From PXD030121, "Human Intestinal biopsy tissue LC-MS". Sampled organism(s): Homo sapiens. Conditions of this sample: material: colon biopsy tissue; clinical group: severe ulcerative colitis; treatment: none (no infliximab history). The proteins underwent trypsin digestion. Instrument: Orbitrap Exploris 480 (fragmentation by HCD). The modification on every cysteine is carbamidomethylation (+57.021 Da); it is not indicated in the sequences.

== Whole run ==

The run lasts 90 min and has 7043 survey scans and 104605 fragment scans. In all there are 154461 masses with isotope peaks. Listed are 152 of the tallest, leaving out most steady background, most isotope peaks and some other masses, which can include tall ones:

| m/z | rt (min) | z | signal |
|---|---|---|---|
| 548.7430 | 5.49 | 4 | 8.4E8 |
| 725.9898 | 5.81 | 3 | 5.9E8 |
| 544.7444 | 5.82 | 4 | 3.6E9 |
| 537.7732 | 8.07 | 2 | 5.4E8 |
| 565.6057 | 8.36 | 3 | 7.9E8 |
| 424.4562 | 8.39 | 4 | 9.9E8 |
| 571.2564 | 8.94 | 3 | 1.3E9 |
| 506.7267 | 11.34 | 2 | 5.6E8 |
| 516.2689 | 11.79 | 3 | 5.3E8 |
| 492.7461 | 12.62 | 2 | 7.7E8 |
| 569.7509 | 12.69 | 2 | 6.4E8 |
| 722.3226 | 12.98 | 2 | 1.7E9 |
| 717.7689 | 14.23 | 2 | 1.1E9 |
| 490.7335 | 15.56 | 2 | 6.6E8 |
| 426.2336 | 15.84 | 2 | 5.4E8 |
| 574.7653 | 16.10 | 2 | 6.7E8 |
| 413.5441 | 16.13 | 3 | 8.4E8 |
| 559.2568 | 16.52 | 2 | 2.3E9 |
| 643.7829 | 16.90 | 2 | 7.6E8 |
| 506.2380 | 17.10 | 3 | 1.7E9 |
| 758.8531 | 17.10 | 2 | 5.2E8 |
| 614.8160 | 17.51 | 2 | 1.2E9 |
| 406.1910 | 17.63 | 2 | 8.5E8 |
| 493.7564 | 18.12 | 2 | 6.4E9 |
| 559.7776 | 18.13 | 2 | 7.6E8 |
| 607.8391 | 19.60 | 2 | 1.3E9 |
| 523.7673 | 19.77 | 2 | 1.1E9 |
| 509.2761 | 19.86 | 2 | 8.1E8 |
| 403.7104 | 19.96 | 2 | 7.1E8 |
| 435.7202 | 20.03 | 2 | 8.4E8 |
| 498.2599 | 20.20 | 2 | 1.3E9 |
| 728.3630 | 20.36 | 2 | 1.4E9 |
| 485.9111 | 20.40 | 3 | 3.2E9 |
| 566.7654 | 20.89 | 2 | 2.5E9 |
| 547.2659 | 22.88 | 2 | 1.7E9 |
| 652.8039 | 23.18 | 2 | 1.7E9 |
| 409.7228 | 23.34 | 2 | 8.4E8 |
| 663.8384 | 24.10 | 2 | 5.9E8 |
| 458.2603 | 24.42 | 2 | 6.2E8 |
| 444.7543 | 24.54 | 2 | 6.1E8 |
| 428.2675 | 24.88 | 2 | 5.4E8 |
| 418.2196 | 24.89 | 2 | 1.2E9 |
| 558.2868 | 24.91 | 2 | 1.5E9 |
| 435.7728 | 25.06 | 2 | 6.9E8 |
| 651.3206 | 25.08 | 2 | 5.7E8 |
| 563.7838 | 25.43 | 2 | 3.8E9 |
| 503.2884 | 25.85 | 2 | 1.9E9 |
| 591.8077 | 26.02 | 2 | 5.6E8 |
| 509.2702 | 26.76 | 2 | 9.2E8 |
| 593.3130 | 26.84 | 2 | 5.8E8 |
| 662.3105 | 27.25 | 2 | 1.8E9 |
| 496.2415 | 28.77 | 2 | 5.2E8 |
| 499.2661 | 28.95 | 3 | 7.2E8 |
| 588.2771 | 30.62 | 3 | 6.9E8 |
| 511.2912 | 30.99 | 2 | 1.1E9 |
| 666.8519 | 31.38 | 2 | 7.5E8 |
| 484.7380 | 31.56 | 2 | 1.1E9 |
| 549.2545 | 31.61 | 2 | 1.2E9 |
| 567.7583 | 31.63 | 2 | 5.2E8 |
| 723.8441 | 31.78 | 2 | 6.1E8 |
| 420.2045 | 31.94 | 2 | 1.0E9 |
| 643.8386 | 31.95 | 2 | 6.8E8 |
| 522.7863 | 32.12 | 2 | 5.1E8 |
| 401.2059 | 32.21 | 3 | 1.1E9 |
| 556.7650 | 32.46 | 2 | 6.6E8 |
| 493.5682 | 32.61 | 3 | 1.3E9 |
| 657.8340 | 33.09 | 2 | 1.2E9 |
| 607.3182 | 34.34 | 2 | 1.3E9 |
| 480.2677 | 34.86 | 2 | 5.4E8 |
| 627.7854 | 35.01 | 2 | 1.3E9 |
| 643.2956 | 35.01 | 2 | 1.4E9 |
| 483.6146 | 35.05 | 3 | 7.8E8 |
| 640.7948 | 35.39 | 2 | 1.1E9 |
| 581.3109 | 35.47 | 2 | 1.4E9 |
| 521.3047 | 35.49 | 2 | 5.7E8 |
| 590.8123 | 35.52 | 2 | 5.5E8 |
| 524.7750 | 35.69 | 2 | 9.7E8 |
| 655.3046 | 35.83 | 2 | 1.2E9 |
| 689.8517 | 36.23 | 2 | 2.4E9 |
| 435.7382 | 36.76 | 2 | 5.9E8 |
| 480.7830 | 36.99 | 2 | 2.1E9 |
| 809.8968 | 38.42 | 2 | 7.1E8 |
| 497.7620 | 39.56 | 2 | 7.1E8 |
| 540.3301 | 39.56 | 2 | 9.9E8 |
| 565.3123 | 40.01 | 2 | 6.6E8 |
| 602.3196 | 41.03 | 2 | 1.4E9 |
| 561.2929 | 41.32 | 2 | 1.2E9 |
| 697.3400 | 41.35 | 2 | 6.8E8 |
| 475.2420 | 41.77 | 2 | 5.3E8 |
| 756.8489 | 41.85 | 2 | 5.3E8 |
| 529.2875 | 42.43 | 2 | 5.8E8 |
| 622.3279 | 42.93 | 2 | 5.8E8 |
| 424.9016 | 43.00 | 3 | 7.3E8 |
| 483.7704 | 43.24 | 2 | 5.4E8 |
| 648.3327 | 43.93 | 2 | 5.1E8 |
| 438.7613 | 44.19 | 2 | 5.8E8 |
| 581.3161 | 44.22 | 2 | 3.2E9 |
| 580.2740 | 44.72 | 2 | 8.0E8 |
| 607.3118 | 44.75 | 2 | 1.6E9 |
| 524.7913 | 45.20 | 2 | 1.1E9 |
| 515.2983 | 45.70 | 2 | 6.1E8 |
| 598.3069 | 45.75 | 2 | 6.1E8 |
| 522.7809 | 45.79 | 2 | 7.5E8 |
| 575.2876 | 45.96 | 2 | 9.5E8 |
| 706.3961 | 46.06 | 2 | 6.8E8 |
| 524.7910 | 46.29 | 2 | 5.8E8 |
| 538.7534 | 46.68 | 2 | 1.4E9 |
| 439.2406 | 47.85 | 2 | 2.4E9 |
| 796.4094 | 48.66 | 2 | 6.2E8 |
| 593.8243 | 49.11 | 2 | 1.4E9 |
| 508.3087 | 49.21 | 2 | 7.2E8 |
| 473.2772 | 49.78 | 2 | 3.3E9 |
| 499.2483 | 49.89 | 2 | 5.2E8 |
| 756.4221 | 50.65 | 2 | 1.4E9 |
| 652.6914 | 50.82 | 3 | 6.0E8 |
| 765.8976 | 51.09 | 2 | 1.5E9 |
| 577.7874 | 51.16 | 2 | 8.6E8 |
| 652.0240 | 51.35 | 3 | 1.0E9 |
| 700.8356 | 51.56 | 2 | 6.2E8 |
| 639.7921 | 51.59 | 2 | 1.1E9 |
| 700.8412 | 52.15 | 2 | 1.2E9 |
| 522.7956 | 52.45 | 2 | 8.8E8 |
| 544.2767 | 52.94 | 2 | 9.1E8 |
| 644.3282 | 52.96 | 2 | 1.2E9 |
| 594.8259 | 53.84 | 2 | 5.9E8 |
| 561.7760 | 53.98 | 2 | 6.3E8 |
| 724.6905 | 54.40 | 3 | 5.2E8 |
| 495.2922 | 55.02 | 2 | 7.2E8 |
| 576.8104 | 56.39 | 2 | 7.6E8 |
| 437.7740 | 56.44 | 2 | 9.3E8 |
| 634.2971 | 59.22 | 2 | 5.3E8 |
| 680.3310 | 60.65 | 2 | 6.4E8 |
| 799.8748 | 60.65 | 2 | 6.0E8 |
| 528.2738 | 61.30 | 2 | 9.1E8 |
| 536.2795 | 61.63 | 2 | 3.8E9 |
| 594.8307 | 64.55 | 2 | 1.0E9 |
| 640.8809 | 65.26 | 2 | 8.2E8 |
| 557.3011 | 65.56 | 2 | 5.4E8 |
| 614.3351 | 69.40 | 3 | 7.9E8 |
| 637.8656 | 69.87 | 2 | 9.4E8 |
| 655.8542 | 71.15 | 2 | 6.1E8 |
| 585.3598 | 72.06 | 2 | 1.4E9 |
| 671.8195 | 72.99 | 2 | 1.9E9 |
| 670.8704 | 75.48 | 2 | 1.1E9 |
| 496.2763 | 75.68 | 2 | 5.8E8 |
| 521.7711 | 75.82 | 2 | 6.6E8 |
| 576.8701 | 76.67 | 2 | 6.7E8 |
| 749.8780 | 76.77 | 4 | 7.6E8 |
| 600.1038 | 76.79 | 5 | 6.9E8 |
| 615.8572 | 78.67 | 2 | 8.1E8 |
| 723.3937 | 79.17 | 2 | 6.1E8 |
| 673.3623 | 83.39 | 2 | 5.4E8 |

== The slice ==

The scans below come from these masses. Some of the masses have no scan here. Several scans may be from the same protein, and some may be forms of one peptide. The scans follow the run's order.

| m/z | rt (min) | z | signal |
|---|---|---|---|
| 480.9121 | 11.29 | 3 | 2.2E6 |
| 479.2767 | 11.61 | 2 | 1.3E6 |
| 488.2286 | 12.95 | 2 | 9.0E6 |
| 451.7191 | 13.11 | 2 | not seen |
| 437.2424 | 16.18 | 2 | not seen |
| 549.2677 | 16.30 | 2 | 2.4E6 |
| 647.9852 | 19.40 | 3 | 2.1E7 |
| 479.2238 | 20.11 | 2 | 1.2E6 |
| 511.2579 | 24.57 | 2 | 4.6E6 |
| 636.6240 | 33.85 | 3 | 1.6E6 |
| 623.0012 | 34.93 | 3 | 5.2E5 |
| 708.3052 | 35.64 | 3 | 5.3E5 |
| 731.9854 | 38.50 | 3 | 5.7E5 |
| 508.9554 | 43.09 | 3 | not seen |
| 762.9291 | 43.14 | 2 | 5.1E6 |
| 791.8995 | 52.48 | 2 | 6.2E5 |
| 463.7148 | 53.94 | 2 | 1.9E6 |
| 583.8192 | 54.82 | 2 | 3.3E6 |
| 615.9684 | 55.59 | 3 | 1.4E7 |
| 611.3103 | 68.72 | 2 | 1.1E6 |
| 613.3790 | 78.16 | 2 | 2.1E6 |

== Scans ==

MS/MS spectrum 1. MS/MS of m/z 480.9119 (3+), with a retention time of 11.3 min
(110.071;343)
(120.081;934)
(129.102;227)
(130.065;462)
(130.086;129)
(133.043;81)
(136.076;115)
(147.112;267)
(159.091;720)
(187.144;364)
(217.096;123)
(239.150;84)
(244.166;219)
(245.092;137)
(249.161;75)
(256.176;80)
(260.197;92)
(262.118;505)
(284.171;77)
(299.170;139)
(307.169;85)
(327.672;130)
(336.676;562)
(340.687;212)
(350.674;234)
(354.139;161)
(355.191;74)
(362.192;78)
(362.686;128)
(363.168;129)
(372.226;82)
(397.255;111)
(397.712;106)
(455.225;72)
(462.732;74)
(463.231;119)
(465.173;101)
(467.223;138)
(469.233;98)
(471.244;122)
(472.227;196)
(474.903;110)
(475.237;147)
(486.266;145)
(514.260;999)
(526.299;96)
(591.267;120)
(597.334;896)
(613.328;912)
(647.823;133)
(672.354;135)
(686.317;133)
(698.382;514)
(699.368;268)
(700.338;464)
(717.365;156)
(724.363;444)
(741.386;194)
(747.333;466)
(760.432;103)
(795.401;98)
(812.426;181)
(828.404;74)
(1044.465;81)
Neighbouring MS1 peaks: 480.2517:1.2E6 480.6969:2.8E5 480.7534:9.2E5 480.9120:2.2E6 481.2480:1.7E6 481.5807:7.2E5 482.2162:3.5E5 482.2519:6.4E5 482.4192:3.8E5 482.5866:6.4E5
Labelled peaks: 147.112 is y1 | 260.197 is y2 | 397.255 is y3 | 526.299 is y4 | 613.328 is y5 | 307.169 is y5++ | 741.386 is y6 | 256.176 is b2 | 514.260 is b4 | 700.338 is b5 | 350.674 is b5++ | 828.404 is b6 | 1044.465 is b8 | 591.267 is b9++ | 129.102 is y1-H2O | 130.086 is y1-NH3 | 724.363 is y6-NH3 | 362.192 is y6-H2O++ | 362.686 is y6-NH3++ | 239.150 is b2-NH3 | 120.081 is b2-NH3++ | 486.266 is a4 | 474.903 is p-H2O+++ | 475.237 is p-NH3+++ | 354.139 is internal SEH | 467.223 is internal SEHI | 110.071 is immonium H | 159.091 is immonium W
Rank 1: VREEWQSEHIK
Probability correct: 0.99
Source protein: Proline-serine-threonine phosphatase-interacting protein 2 (PSTPIP2, Q9H939)

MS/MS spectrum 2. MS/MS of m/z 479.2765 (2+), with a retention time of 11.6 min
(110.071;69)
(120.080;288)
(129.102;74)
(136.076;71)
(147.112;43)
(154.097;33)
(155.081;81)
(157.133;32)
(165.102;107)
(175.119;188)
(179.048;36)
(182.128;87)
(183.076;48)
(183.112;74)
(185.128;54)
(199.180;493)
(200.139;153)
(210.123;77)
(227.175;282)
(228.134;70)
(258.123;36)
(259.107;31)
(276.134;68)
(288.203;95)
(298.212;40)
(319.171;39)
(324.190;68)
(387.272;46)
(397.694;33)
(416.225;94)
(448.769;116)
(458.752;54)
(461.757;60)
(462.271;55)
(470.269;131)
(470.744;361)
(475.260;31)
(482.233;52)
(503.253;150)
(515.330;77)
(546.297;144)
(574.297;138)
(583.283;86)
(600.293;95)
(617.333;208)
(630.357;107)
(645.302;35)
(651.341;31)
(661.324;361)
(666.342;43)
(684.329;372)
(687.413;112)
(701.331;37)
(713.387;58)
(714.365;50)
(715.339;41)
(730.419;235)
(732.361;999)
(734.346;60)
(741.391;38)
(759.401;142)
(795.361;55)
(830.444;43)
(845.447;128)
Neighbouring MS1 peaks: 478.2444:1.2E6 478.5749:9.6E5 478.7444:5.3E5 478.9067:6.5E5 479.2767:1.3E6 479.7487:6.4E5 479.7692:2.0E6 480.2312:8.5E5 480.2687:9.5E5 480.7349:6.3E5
Labelled peaks: 175.119 is y1 | 475.260 is y3 | 546.297 is y4 | 617.333 is y5 | 730.419 is y6 | 228.134 is b2 | 713.387 is y6-NH3 | 210.123 is b2-H2O | 324.190 is b3-NH3 | 200.139 is a2 | 470.269 is p-H2O++
Rank 1: QVLAAK[+43.0058]ER
Probability correct: 0.85
Source protein: Tumor protein D54 (TPD52L2, O43399)

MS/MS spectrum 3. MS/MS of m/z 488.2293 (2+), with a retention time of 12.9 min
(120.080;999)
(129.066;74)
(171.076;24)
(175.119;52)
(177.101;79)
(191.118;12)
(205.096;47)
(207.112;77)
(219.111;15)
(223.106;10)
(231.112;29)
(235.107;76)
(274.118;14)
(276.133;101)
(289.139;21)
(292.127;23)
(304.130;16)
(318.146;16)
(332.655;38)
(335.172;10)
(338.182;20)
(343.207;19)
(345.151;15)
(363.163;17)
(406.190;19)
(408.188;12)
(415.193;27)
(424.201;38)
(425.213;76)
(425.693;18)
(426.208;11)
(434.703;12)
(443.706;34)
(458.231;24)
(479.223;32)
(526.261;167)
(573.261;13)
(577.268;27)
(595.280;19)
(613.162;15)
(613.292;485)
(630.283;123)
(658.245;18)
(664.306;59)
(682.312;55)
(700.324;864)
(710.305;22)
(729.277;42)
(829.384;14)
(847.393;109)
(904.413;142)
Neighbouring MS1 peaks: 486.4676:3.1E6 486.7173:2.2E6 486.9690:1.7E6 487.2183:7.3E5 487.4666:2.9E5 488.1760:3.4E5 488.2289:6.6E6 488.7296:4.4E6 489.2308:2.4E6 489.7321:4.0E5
Labelled peaks: 175.119 is y1 | 338.182 is y2 | 425.213 is y3 | 526.261 is y4 | 613.292 is y5 | 700.324 is y6 | 847.393 is y7 | 424.201 is y7++ | 904.413 is y8 | 129.066 is b2 | 276.133 is b3 | 363.163 is b4 | 408.188 is y3-NH3 | 595.280 is y5-H2O | 682.312 is y6-H2O | 829.384 is y7-H2O | 415.193 is y7-H2O++ | 443.706 is y8-H2O++ | 345.151 is b4-H2O | 335.172 is a4 | 479.223 is p-H2O++ | 177.101 is internal GF-CO | 205.096 is internal GF | 207.112 is internal FS-CO | 235.107 is internal FS | 274.118 is internal GFS-H2O | 292.127 is internal GFS | 120.080 is immonium F
Rank 1: AGFSSTSYR
Probability correct: 0.99
Source protein: Peripherin (PRPH, P41219)

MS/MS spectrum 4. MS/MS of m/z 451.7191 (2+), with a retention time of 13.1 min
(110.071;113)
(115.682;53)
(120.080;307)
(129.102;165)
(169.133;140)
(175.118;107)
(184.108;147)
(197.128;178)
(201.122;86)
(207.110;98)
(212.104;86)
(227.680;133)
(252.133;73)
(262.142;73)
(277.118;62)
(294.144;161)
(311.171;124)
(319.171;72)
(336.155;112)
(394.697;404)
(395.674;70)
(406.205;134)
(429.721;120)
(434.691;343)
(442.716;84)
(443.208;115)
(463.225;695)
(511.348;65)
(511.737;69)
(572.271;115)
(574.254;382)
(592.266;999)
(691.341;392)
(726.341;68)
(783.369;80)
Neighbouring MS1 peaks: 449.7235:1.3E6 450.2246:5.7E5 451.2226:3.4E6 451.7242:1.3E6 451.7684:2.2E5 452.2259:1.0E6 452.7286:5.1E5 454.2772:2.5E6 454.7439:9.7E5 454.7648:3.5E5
Labelled peaks: 175.118 is y1 | 319.171 is y3 | 406.205 is y4 | 463.225 is y5 | 592.266 is y6 | 691.341 is y7 | 394.697 is y8++ | 212.104 is b2 | 311.171 is b3 | 574.254 is y6-H2O | 294.144 is b3-NH3 | 184.108 is a2 | 442.716 is p-H2O++ | 443.208 is p-NH3++ | 169.133 is internal PV-CO | 197.128 is internal PV
Rank 1: NPVEGSSGR
Probability correct: 0.99
Source protein: Poly(rC)-binding protein 1 (PCBP1, Q15365)

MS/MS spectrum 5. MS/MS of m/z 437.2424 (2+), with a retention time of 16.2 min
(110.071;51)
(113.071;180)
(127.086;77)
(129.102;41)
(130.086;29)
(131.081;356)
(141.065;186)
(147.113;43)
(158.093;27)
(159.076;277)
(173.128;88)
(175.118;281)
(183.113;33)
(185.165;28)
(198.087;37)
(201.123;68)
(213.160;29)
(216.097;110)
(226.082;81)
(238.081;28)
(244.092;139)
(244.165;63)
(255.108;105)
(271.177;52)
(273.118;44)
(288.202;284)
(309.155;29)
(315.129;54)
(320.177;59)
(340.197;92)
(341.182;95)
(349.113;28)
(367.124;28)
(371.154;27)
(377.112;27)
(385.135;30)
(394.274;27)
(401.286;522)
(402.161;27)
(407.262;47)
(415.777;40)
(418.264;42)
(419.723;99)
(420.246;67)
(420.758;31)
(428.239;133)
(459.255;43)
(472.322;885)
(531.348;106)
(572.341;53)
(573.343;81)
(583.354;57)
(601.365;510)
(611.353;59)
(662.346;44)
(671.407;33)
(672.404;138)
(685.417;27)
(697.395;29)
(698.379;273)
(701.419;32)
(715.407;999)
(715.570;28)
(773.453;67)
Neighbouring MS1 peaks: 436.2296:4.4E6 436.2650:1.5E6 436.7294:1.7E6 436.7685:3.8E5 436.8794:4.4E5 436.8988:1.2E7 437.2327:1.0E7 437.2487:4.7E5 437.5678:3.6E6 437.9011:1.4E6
Labelled peaks: 175.118 is y1 | 288.202 is y2 | 401.286 is y3 | 472.322 is y4 | 601.365 is y5 | 715.407 is y6 | 159.076 is b2 | 273.118 is b3 | 402.161 is b4 | 158.093 is y1-NH3 | 271.177 is y2-NH3 | 583.354 is y5-H2O | 697.395 is y6-H2O | 698.379 is y6-NH3 | 141.065 is b2-H2O | 255.108 is b3-H2O | 385.135 is b4-NH3 | 131.081 is a2 | 428.239 is p-H2O++ | 198.087 is internal TN-H2O | 216.097 is internal TN | 226.082 is internal NE-H2O | 244.092 is internal NE | 315.129 is internal NEA
Rank 1: GTNEALLR
Probability correct: 0.99
Source protein: Peripherin (PRPH, P41219)

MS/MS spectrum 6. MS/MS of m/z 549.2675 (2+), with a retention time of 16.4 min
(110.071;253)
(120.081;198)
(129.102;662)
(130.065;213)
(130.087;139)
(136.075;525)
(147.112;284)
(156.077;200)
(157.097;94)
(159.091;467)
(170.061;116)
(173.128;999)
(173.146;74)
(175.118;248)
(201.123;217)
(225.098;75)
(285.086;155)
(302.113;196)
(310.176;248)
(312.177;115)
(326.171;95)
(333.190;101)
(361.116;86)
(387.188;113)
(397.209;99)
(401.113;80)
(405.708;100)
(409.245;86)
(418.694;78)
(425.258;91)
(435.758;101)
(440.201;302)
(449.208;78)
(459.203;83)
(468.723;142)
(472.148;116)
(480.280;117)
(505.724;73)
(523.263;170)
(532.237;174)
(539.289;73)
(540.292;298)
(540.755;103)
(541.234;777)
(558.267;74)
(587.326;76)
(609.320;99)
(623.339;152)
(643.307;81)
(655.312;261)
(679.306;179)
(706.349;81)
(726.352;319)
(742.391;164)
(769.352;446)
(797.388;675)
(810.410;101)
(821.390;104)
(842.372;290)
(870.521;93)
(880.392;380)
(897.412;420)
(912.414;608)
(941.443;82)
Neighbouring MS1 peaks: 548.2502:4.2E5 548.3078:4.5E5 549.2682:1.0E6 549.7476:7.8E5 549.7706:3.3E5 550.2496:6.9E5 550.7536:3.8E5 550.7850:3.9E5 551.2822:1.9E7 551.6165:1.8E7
Labelled peaks: 147.112 is y1 | 310.176 is y2 | 409.245 is y3 | 480.280 is y4 | 609.320 is y5 | 769.352 is y6 | 897.412 is y7 | 449.208 is y7++ | 201.123 is b2 | 129.102 is y1-H2O | 130.087 is y1-NH3 | 880.392 is y7-NH3 | 440.201 is y7-H2O++ | 173.128 is a2 | 540.755 is p-NH3++ | 361.116 is internal CEA | 136.075 is immonium Y
Rank 1: SLQCEAVYK
Probability correct: 0.99
Source protein: Integrin alpha-5 (ITGA5, P08648)

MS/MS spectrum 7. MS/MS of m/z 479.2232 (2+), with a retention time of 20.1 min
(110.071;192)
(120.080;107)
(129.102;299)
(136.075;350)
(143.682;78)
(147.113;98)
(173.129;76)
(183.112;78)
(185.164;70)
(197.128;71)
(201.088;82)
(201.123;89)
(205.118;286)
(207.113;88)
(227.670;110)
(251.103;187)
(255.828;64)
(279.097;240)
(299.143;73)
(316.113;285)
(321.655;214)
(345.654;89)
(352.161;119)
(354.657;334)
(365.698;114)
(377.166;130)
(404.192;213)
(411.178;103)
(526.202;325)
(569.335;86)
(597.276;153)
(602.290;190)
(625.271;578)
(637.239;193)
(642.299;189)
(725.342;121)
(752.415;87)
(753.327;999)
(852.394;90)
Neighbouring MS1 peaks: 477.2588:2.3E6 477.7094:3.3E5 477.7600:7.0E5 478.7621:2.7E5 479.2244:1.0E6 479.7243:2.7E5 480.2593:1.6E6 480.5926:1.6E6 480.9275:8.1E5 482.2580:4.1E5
Labelled peaks: 205.118 is y2 | 411.178 is b3 | 526.202 is b4 | 625.271 is b5 | 753.327 is b6 | 377.166 is b6++ | 852.394 is b7 | 597.276 is a5 | 352.161 is internal HDV | 110.071 is immonium H
Rank 1: SWHDVQVS
Probability correct: 0.95
Source protein: Tumor protein D54 (TPD52L2, O43399)

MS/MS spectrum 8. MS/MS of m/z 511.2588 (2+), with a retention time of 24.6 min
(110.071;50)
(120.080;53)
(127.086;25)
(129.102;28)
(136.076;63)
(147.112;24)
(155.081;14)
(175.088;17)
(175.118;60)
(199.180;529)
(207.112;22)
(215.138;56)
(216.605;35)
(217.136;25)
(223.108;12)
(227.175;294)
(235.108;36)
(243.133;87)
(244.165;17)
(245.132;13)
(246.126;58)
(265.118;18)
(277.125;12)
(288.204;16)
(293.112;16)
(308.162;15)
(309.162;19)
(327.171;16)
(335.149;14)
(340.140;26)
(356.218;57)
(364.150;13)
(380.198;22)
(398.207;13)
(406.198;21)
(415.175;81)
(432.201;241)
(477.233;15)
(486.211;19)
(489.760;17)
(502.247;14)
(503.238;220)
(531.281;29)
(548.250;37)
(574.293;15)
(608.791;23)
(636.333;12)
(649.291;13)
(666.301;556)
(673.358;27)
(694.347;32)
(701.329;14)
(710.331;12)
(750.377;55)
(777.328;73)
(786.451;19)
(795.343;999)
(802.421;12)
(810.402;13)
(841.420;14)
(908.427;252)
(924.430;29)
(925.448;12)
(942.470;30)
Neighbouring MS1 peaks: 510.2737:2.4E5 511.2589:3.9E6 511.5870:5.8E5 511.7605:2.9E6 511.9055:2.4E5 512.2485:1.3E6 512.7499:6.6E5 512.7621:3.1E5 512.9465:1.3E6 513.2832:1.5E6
Labelled peaks: 175.118 is y1 | 335.149 is y2 | 432.201 is y3 | 503.238 is y4 | 666.301 is y5 | 795.343 is y6 | 908.427 is y7 | 227.175 is b2 | 356.218 is b3 | 415.175 is y3-NH3 | 486.211 is y4-NH3 | 777.328 is y6-H2O | 199.180 is a2 | 207.112 is internal YA-CO | 215.138 is internal LE-CO | 235.108 is internal YA | 243.133 is internal LE | 265.118 is internal EY-CO | 293.112 is internal EY | 364.150 is internal EYA | 406.198 is internal LEY | 477.233 is internal LEYA | 136.076 is immonium Y
Rank 1: ILEYAPCR
Probability correct: 0.99
Source protein: Integrin alpha-5 (ITGA5, P08648)

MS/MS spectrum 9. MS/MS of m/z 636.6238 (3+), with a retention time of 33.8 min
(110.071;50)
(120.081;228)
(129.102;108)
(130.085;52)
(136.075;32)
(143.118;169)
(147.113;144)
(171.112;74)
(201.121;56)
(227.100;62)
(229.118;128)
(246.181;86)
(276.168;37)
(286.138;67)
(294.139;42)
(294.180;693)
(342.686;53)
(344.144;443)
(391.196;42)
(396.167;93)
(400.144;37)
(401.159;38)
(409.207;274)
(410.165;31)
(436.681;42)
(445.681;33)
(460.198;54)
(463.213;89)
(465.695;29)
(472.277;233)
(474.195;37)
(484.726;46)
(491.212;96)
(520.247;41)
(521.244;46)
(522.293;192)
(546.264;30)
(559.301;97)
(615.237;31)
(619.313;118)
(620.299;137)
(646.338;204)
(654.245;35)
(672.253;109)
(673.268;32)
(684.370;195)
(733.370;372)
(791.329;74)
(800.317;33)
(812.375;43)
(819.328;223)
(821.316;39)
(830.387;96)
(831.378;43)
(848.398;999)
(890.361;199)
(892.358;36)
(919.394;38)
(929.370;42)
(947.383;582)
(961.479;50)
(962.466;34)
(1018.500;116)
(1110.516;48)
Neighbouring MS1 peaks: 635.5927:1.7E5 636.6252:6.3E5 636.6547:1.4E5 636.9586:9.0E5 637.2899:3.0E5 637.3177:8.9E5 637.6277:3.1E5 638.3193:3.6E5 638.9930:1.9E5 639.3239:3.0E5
Labelled peaks: 147.113 is y1 | 246.181 is y2 | 472.277 is y4 | 559.301 is y5 | 646.338 is y6 | 733.370 is y7 | 848.398 is y8 | 961.479 is y9 | 1018.500 is y10 | 400.144 is b3 | 615.237 is b6 | 672.253 is b7 | 819.328 is b8 | 410.165 is b8++ | 890.361 is b9 | 445.681 is b9++ | 947.383 is b10 | 474.195 is b10++ | 129.102 is y1-H2O | 130.085 is y1-NH3 | 830.387 is y8-H2O | 831.378 is y8-NH3 | 654.245 is b7-H2O | 401.159 is b8-H2O++ | 436.681 is b9-H2O++ | 929.370 is b10-H2O | 791.329 is a8 | 919.394 is a10 | 143.118 is internal GI-CO | 171.112 is internal GI | 201.121 is internal ID-CO | 227.100 is internal PE | 229.118 is internal ID | 286.138 is internal GID | 110.071 is immonium H | 120.081 is immonium F
Rank 1: MMHGGTGFAGIDSSSPEVK
Probability correct: 0.99
Source protein: Poly(rC)-binding protein 1 (PCBP1, Q15365)

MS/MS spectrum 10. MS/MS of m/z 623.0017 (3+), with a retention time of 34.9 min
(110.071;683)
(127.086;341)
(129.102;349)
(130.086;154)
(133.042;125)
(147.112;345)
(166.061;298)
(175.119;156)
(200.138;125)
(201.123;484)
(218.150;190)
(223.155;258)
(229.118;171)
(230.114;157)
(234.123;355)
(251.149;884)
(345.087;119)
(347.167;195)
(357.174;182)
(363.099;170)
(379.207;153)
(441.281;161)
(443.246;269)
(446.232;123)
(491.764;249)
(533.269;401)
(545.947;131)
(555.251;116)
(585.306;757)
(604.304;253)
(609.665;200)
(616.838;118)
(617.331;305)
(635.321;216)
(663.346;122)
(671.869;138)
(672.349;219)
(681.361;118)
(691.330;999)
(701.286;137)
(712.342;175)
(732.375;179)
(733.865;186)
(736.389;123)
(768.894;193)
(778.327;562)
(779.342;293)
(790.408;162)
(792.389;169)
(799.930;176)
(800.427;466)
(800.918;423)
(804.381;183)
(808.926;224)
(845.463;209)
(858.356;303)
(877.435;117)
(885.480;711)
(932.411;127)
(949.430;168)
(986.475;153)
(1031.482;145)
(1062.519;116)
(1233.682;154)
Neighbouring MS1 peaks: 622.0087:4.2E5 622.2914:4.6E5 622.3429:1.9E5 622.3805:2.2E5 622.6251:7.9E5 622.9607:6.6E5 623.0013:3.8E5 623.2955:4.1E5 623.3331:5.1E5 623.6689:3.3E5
Labelled peaks: 147.112 is y1 | 218.150 is y2 | 885.480 is y8 | 443.246 is y8++ | 616.838 is y11++ | 808.926 is y14++ | 585.306 is y15+++ | 251.149 is b2 | 379.207 is b3 | 635.321 is b5 | 732.375 is b6 | 845.463 is b7 | 491.764 is b8++ | 768.894 is b13++ | 129.102 is y1-H2O | 130.086 is y1-NH3 | 200.138 is y2-H2O | 201.123 is y2-NH3 | 671.869 is y12-H2O++ | 672.349 is y12-NH3++ | 736.389 is y13-NH3++ | 799.930 is y14-H2O++ | 223.155 is a2 | 617.331 is p-NH3+++ | 555.251 is internal PEWAA | 110.071 is immonium H
Rank 1: LHQQQPLHPEWAALAK
Probability correct: 0.99
Source protein: Methylmalonyl-CoA mutase, mitochondrial (MMUT, P22033)

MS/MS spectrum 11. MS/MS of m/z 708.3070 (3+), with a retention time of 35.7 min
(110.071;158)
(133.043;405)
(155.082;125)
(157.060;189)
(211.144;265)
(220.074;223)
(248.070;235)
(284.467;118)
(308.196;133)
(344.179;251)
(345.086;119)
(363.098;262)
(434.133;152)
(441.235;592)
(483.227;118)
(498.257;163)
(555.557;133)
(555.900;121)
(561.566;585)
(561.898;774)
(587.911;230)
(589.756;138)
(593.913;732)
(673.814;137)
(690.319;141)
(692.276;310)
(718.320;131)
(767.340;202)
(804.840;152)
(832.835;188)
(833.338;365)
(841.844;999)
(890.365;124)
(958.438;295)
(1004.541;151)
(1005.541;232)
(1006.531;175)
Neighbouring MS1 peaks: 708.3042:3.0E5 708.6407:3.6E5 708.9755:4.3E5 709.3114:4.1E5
Labelled peaks: 344.179 is y3 | 441.235 is y4 | 498.257 is y5 | 248.070 is b2 | 363.098 is b3 | 434.133 is b4 | 692.276 is b13++ | 841.844 is b16++ | 890.365 is b17++ | 345.086 is b3-H2O | 832.835 is b16-H2O++ | 133.043 is a1 | 220.074 is a2 | 155.082 is internal GP | 211.144 is internal PL | 308.196 is internal PPL | 110.071 is immonium H | 833.338 is b16-H2O++ 13C
Rank 1: CSDAAGYPHATHDLEGPPLD
Probability correct: 0.90
Source protein: Poly(rC)-binding protein 1 (PCBP1, Q15365)

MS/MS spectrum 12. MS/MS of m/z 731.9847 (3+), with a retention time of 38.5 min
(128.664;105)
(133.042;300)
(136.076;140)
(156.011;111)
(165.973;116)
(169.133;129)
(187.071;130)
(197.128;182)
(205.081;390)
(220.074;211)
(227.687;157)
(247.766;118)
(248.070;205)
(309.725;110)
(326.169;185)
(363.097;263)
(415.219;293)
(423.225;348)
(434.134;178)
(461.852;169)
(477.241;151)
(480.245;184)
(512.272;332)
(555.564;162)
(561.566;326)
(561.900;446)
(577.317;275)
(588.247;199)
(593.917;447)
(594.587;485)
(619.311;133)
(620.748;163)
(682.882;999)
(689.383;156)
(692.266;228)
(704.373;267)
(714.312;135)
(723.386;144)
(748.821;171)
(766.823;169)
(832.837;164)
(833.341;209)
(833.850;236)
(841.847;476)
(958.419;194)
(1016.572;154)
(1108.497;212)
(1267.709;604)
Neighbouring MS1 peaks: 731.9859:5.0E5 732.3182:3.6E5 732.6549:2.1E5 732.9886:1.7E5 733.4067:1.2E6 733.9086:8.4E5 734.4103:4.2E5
Compared with scan 11, this peptide measures about 71.03 Da heavier. The peaks in common include scan 11's b2, b3, b4 and b16++. Moved by the same mass: that scan's y3 to 415.219 (y4 here), y4 to 512.272 (y5 here).
Labelled peaks: 205.081 is y2 | 415.219 is y4 | 512.272 is y5 | 248.070 is b2 | 363.097 is b3 | 434.134 is b4 | 748.821 is b14++ | 841.847 is b16++ | 187.071 is y2-H2O | 832.837 is b16-H2O++ | 133.042 is a1 | 220.074 is a2 | 326.169 is internal PLD | 423.225 is internal PPLD | 136.076 is immonium Y | 833.341 is b16-H2O++ 13C | 833.850 is b16-H2O++ 13C2
Rank 1: CSDAAGYPHATHDLEGPPLDA
Probability correct: 0.90
Source protein: Poly(rC)-binding protein 1 (PCBP1, Q15365)

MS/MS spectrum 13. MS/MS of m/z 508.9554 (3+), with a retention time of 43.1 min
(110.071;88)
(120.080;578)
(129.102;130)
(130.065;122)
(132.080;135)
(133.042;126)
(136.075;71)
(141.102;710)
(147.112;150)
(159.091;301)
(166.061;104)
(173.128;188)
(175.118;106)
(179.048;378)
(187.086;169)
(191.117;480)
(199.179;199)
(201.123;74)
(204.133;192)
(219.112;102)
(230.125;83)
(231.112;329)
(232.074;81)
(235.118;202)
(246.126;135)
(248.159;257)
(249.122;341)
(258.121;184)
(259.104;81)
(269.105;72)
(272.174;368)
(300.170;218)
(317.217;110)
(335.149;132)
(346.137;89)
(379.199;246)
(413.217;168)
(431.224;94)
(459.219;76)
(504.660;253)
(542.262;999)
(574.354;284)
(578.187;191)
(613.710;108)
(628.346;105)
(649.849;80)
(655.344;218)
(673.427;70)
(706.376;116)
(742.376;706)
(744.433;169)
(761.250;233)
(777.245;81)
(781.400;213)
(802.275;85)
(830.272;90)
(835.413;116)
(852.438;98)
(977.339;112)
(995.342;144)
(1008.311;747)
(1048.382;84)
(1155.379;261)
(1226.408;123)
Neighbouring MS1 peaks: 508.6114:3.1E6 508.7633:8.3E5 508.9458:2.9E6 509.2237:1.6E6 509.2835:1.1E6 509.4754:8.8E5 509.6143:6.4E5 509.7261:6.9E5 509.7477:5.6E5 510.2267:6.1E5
Labelled peaks: 147.112 is y1 | 204.133 is y2 | 317.217 is y3 | 574.354 is y6 | 673.427 is y7 | 649.849 is y12++ | 852.438 is b7 | 129.102 is y1-H2O | 835.413 is b7-NH3 | 199.179 is a2 | 110.071 is immonium H
Rank 1: LLMHGK[+43.0058]EVGSIIGK
Probability correct: 0.35
Source protein: Poly(rC)-binding protein 1 (PCBP1, Q15365) (or a close relative), if the peptide is right

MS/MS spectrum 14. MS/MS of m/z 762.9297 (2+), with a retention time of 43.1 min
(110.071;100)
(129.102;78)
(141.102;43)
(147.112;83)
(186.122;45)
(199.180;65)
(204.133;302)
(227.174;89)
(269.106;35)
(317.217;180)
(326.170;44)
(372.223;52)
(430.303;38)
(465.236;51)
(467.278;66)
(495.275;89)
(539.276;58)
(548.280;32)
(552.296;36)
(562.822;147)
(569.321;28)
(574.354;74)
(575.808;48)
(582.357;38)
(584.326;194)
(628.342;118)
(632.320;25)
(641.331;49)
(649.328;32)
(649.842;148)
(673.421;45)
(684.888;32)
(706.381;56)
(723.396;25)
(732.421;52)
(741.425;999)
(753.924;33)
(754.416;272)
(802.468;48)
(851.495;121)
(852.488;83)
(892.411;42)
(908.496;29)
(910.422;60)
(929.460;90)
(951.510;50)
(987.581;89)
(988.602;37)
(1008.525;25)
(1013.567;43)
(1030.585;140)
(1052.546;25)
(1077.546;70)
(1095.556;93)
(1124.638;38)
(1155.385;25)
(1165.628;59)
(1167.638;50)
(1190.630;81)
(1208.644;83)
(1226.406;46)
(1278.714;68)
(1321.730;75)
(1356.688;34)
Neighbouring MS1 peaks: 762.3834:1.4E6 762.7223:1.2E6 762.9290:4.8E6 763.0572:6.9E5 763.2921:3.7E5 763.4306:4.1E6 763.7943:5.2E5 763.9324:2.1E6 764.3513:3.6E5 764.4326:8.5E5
Labelled peaks: 147.112 is y1 | 204.133 is y2 | 317.217 is y3 | 430.303 is y4 | 574.354 is y6 | 673.421 is y7 | 802.468 is y8 | 1030.585 is y10 | 1167.638 is y11 | 584.326 is y11++ | 649.842 is y12++ | 706.381 is y13++ | 227.174 is b2 | 495.275 is b4 | 552.296 is b5 | 723.396 is b6 | 951.510 is b8 | 1008.525 is b9 | 1095.556 is b10 | 548.280 is b10++ | 1208.644 is b11 | 1321.730 is b12 | 129.102 is y1-H2O | 186.122 is y2-H2O | 1013.567 is y10-NH3 | 575.808 is y11-NH3++ | 641.331 is y12-NH3++ | 1077.546 is b10-H2O | 539.276 is b10-H2O++ | 1190.630 is b11-H2O | 199.180 is a2 | 467.278 is a4 | 753.924 is p-H2O++ | 754.416 is p-NH3++ | 269.106 is internal MH | 110.071 is immonium H
Rank 1: LLMHGK[+43.0058]EVGSIIGK
Probability correct: 0.90
Source protein: Poly(rC)-binding protein 1 (PCBP1, Q15365) (or a close relative)

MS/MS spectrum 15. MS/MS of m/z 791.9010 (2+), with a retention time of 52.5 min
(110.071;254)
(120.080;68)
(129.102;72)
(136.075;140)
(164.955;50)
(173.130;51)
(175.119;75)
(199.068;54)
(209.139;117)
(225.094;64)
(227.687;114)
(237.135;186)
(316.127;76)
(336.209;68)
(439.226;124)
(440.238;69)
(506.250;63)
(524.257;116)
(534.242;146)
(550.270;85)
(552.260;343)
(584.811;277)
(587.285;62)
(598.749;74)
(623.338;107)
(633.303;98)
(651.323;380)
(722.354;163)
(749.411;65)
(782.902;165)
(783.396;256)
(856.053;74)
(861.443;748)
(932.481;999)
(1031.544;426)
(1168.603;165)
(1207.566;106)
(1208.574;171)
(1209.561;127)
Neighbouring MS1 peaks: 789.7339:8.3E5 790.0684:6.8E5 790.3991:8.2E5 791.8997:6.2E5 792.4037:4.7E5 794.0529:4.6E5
Labelled peaks: 175.119 is y1 | 439.226 is y3 | 861.443 is y7 | 1031.544 is y9 | 1168.603 is y10 | 584.811 is y10++ | 316.127 is b2 | 552.260 is b4 | 651.323 is b5 | 722.354 is b6 | 932.481 is b8 | 534.242 is b4-H2O | 633.303 is b5-H2O | 524.257 is a4 | 782.902 is p-H2O++ | 783.396 is p-NH3++ | 209.139 is internal VH-CO | 237.135 is internal VH | 110.071 is immonium H | 136.075 is immonium Y
Rank 1: EWVHVAPLPDTYR
Probability correct: 0.99
Source protein: 5-phosphohydroxy-L-lysine phospho-lyase (PHYKPL, Q8IUZ5)

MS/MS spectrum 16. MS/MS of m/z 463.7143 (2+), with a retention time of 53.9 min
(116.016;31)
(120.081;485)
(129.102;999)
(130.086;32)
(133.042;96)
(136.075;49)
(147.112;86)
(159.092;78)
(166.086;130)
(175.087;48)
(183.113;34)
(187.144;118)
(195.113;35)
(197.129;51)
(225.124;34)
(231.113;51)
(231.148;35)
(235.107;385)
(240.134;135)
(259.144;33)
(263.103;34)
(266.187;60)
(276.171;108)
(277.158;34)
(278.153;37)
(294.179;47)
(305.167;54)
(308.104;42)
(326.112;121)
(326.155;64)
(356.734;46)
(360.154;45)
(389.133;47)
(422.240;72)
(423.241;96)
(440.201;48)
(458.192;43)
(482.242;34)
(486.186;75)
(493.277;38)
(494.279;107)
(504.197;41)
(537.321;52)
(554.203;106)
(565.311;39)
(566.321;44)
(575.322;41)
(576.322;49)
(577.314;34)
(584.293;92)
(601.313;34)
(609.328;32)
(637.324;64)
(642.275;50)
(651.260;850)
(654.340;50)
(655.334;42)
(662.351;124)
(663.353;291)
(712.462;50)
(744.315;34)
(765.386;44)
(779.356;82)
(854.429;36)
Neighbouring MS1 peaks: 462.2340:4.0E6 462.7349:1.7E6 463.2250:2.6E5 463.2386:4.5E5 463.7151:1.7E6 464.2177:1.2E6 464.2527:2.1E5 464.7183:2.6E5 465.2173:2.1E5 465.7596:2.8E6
Labelled peaks: 166.086 is y1 | 326.112 is y2 | 554.203 is y4 | 651.260 is y5 | 779.356 is y6 | 276.171 is b2 | 601.313 is b5 | 308.104 is y2-H2O | 259.144 is b2-NH3 | 584.293 is b5-NH3 | 744.315 is b6-NH3 | 120.081 is immonium F | 133.042 is immonium C(cam)
Rank 1: FKPPMCF
Probability correct: 0.98
Source protein: 5-phosphohydroxy-L-lysine phospho-lyase (PHYKPL, Q8IUZ5)

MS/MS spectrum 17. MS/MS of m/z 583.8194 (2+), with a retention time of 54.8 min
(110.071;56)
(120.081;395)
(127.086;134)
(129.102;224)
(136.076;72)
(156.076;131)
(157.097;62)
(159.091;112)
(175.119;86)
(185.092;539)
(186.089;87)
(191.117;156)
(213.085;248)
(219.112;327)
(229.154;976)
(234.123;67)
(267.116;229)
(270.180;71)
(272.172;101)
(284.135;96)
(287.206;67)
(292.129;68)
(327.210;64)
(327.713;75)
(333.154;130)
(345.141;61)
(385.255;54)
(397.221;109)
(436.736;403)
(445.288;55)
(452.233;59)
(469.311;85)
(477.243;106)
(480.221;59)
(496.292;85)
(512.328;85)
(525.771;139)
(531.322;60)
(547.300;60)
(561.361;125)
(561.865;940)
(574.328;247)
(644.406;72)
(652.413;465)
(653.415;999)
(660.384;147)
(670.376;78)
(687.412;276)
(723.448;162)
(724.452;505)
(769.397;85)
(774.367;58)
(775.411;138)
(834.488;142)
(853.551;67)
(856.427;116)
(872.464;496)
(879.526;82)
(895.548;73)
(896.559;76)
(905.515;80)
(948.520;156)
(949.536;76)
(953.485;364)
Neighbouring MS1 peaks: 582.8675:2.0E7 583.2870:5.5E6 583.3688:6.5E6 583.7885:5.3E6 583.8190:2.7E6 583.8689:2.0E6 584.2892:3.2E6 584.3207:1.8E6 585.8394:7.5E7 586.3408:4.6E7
Labelled peaks: 175.119 is y1 | 445.288 is y3 | 574.328 is y4 | 687.412 is y5 | 834.488 is y6 | 948.520 is y7 | 219.112 is b2 | 333.154 is b3 | 480.221 is b4 | 670.376 is y5-NH3 | 191.117 is a2 | 120.081 is immonium F
Rank 1: FANFIEK[+43.0058]VR
Probability correct: 0.90
Source protein: Peripherin (PRPH, P41219)

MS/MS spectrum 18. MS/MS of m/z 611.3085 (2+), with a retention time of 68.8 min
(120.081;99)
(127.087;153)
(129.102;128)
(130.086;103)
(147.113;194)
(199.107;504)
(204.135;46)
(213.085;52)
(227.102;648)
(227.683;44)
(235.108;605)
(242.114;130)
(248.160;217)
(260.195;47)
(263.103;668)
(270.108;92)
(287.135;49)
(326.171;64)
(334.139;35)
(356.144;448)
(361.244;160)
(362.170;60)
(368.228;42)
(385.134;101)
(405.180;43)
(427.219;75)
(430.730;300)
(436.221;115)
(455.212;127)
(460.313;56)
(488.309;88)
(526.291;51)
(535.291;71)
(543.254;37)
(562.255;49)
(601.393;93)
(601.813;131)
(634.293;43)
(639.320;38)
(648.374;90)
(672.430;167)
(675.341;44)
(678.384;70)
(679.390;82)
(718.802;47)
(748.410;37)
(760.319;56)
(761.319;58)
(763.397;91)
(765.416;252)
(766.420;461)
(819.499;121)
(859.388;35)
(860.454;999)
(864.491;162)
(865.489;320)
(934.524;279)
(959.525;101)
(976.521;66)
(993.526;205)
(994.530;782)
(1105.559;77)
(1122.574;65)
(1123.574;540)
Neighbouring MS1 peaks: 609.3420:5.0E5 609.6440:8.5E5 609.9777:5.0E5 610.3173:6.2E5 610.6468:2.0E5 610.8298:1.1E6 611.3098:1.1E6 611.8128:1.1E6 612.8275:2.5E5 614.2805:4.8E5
Labelled peaks: 147.113 is y1 | 204.135 is y2 | 436.221 is y4 | 535.291 is y5 | 648.374 is y6 | 763.397 is y7 | 860.454 is y8 | 430.730 is y8++ | 959.525 is y9 | 263.103 is b2 | 362.170 is b3 | 129.102 is y1-H2O | 130.086 is y1-NH3 | 235.108 is a2 | 326.171 is internal PDI | 120.081 is immonium F
Rank 1: DFVPDIVTMGK
Probability correct: 0.99
Source protein: 5-phosphohydroxy-L-lysine phospho-lyase (PHYKPL, Q8IUZ5) (or a close relative)

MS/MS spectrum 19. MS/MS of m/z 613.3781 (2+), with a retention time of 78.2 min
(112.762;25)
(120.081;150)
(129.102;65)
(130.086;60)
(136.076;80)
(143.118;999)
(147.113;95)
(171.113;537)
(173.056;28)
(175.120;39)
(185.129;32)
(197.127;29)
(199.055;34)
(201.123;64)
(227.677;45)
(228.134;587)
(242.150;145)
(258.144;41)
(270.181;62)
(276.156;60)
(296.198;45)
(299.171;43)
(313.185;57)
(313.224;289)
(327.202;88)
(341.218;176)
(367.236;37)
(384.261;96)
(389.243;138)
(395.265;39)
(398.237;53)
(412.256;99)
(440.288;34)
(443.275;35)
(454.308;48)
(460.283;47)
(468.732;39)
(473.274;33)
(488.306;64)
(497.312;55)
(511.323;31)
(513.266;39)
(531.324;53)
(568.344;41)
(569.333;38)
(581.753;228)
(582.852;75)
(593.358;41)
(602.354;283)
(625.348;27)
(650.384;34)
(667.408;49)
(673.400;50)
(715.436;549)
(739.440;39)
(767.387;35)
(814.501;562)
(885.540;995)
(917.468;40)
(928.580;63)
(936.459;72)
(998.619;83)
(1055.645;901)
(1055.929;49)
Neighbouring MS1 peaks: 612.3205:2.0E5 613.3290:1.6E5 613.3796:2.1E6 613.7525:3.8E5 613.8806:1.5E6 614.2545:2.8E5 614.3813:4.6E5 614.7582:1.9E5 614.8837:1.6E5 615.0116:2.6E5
Labelled peaks: 147.113 is y1 | 276.156 is y2 | 389.243 is y3 | 488.306 is y4 | 602.354 is y5 | 715.436 is y6 | 814.501 is y7 | 885.540 is y8 | 443.275 is y8++ | 998.619 is y9 | 1055.645 is y10 | 171.113 is b2 | 228.134 is b3 | 341.218 is b4 | 412.256 is b5 | 511.323 is b6 | 129.102 is y1-H2O | 130.086 is y1-NH3 | 258.144 is y2-H2O | 143.118 is a2 | 313.224 is a4 | 384.261 is a5 | 185.129 is internal LA | 242.150 is internal GLA | 270.181 is internal VGL | 327.202 is internal VLN | 398.237 is internal AVLN | 440.288 is internal LNVL
Rank 1: AVGLAVLNVLEK
Probability correct: 0.99
Source protein: 5-phosphohydroxy-L-lysine phospho-lyase (PHYKPL, Q8IUZ5)

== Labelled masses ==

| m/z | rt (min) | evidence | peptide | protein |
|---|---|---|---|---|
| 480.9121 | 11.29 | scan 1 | VREEWQSEHIK | PSTPIP2 |
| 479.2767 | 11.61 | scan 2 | QVLAAK[+43.0058]ER | TPD52L2 |
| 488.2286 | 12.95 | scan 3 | AGFSSTSYR | PRPH |
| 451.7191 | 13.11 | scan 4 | NPVEGSSGR | PCBP1 |
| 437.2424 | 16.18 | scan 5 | GTNEALLR | PRPH |
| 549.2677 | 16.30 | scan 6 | SLQCEAVYK | ITGA5 |
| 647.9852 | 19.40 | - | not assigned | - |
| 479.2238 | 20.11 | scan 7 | SWHDVQVS | TPD52L2 |
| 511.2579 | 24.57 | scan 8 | ILEYAPCR | ITGA5 |
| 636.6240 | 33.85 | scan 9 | MMHGGTGFAGIDSSSPEVK | PCBP1 |
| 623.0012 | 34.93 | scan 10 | LHQQQPLHPEWAALAK | MMUT |
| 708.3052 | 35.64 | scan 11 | CSDAAGYPHATHDLEGPPLD | PCBP1 |
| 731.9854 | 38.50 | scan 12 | CSDAAGYPHATHDLEGPPLDA | PCBP1 |
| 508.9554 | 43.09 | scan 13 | LLMHGK[+43.0058]EVGSIIGK (only a guess) | PCBP1 (or a close relative), if the peptide is right |
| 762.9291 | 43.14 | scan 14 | LLMHGK[+43.0058]EVGSIIGK | PCBP1 (or a close relative) |
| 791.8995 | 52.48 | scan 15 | EWVHVAPLPDTYR | PHYKPL |
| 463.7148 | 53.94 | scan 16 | FKPPMCF | PHYKPL |
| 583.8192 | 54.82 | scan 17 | FANFIEK[+43.0058]VR | PRPH |
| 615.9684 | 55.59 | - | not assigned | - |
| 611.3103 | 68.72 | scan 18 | DFVPDIVTMGK | PHYKPL (or a close relative) |
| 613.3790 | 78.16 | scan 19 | AVGLAVLNVLEK | PHYKPL |

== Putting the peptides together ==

- Scans 2 and 7: 2 peptides of Tumor protein D54 (TPD52L2, O43399). These scans cover residues 65-72 and 96-103 of its 206 residues.
- Scans 3, 5 and 17: 3 peptides of Peripherin (PRPH, P41219). These scans cover residues 10-18, 108-116 and 331-338 of its 470 residues.
- Scans 4, 9, 11, 12 and 14: 5 peptides of Poly(rC)-binding protein 1 (PCBP1, Q15365). These scans cover residues 18-31, 201-221, 250-268 and 317-325 of its 356 residues. 1 of the peptides could also come from a close relative. Scan 13 may belong here too.
- Scans 6 and 8: 2 peptides of Integrin alpha-5 (ITGA5, P08648). These scans cover residues 186-193 and 954-962 of its 1049 residues.
- Scans 15, 16, 18 and 19: 4 peptides of 5-phosphohydroxy-L-lysine phospho-lyase (PHYKPL, Q8IUZ5). These scans cover residues 163-175, 268-278, 318-329 and 411-417 of its 450 residues. 1 of the peptides could also come from a close relative.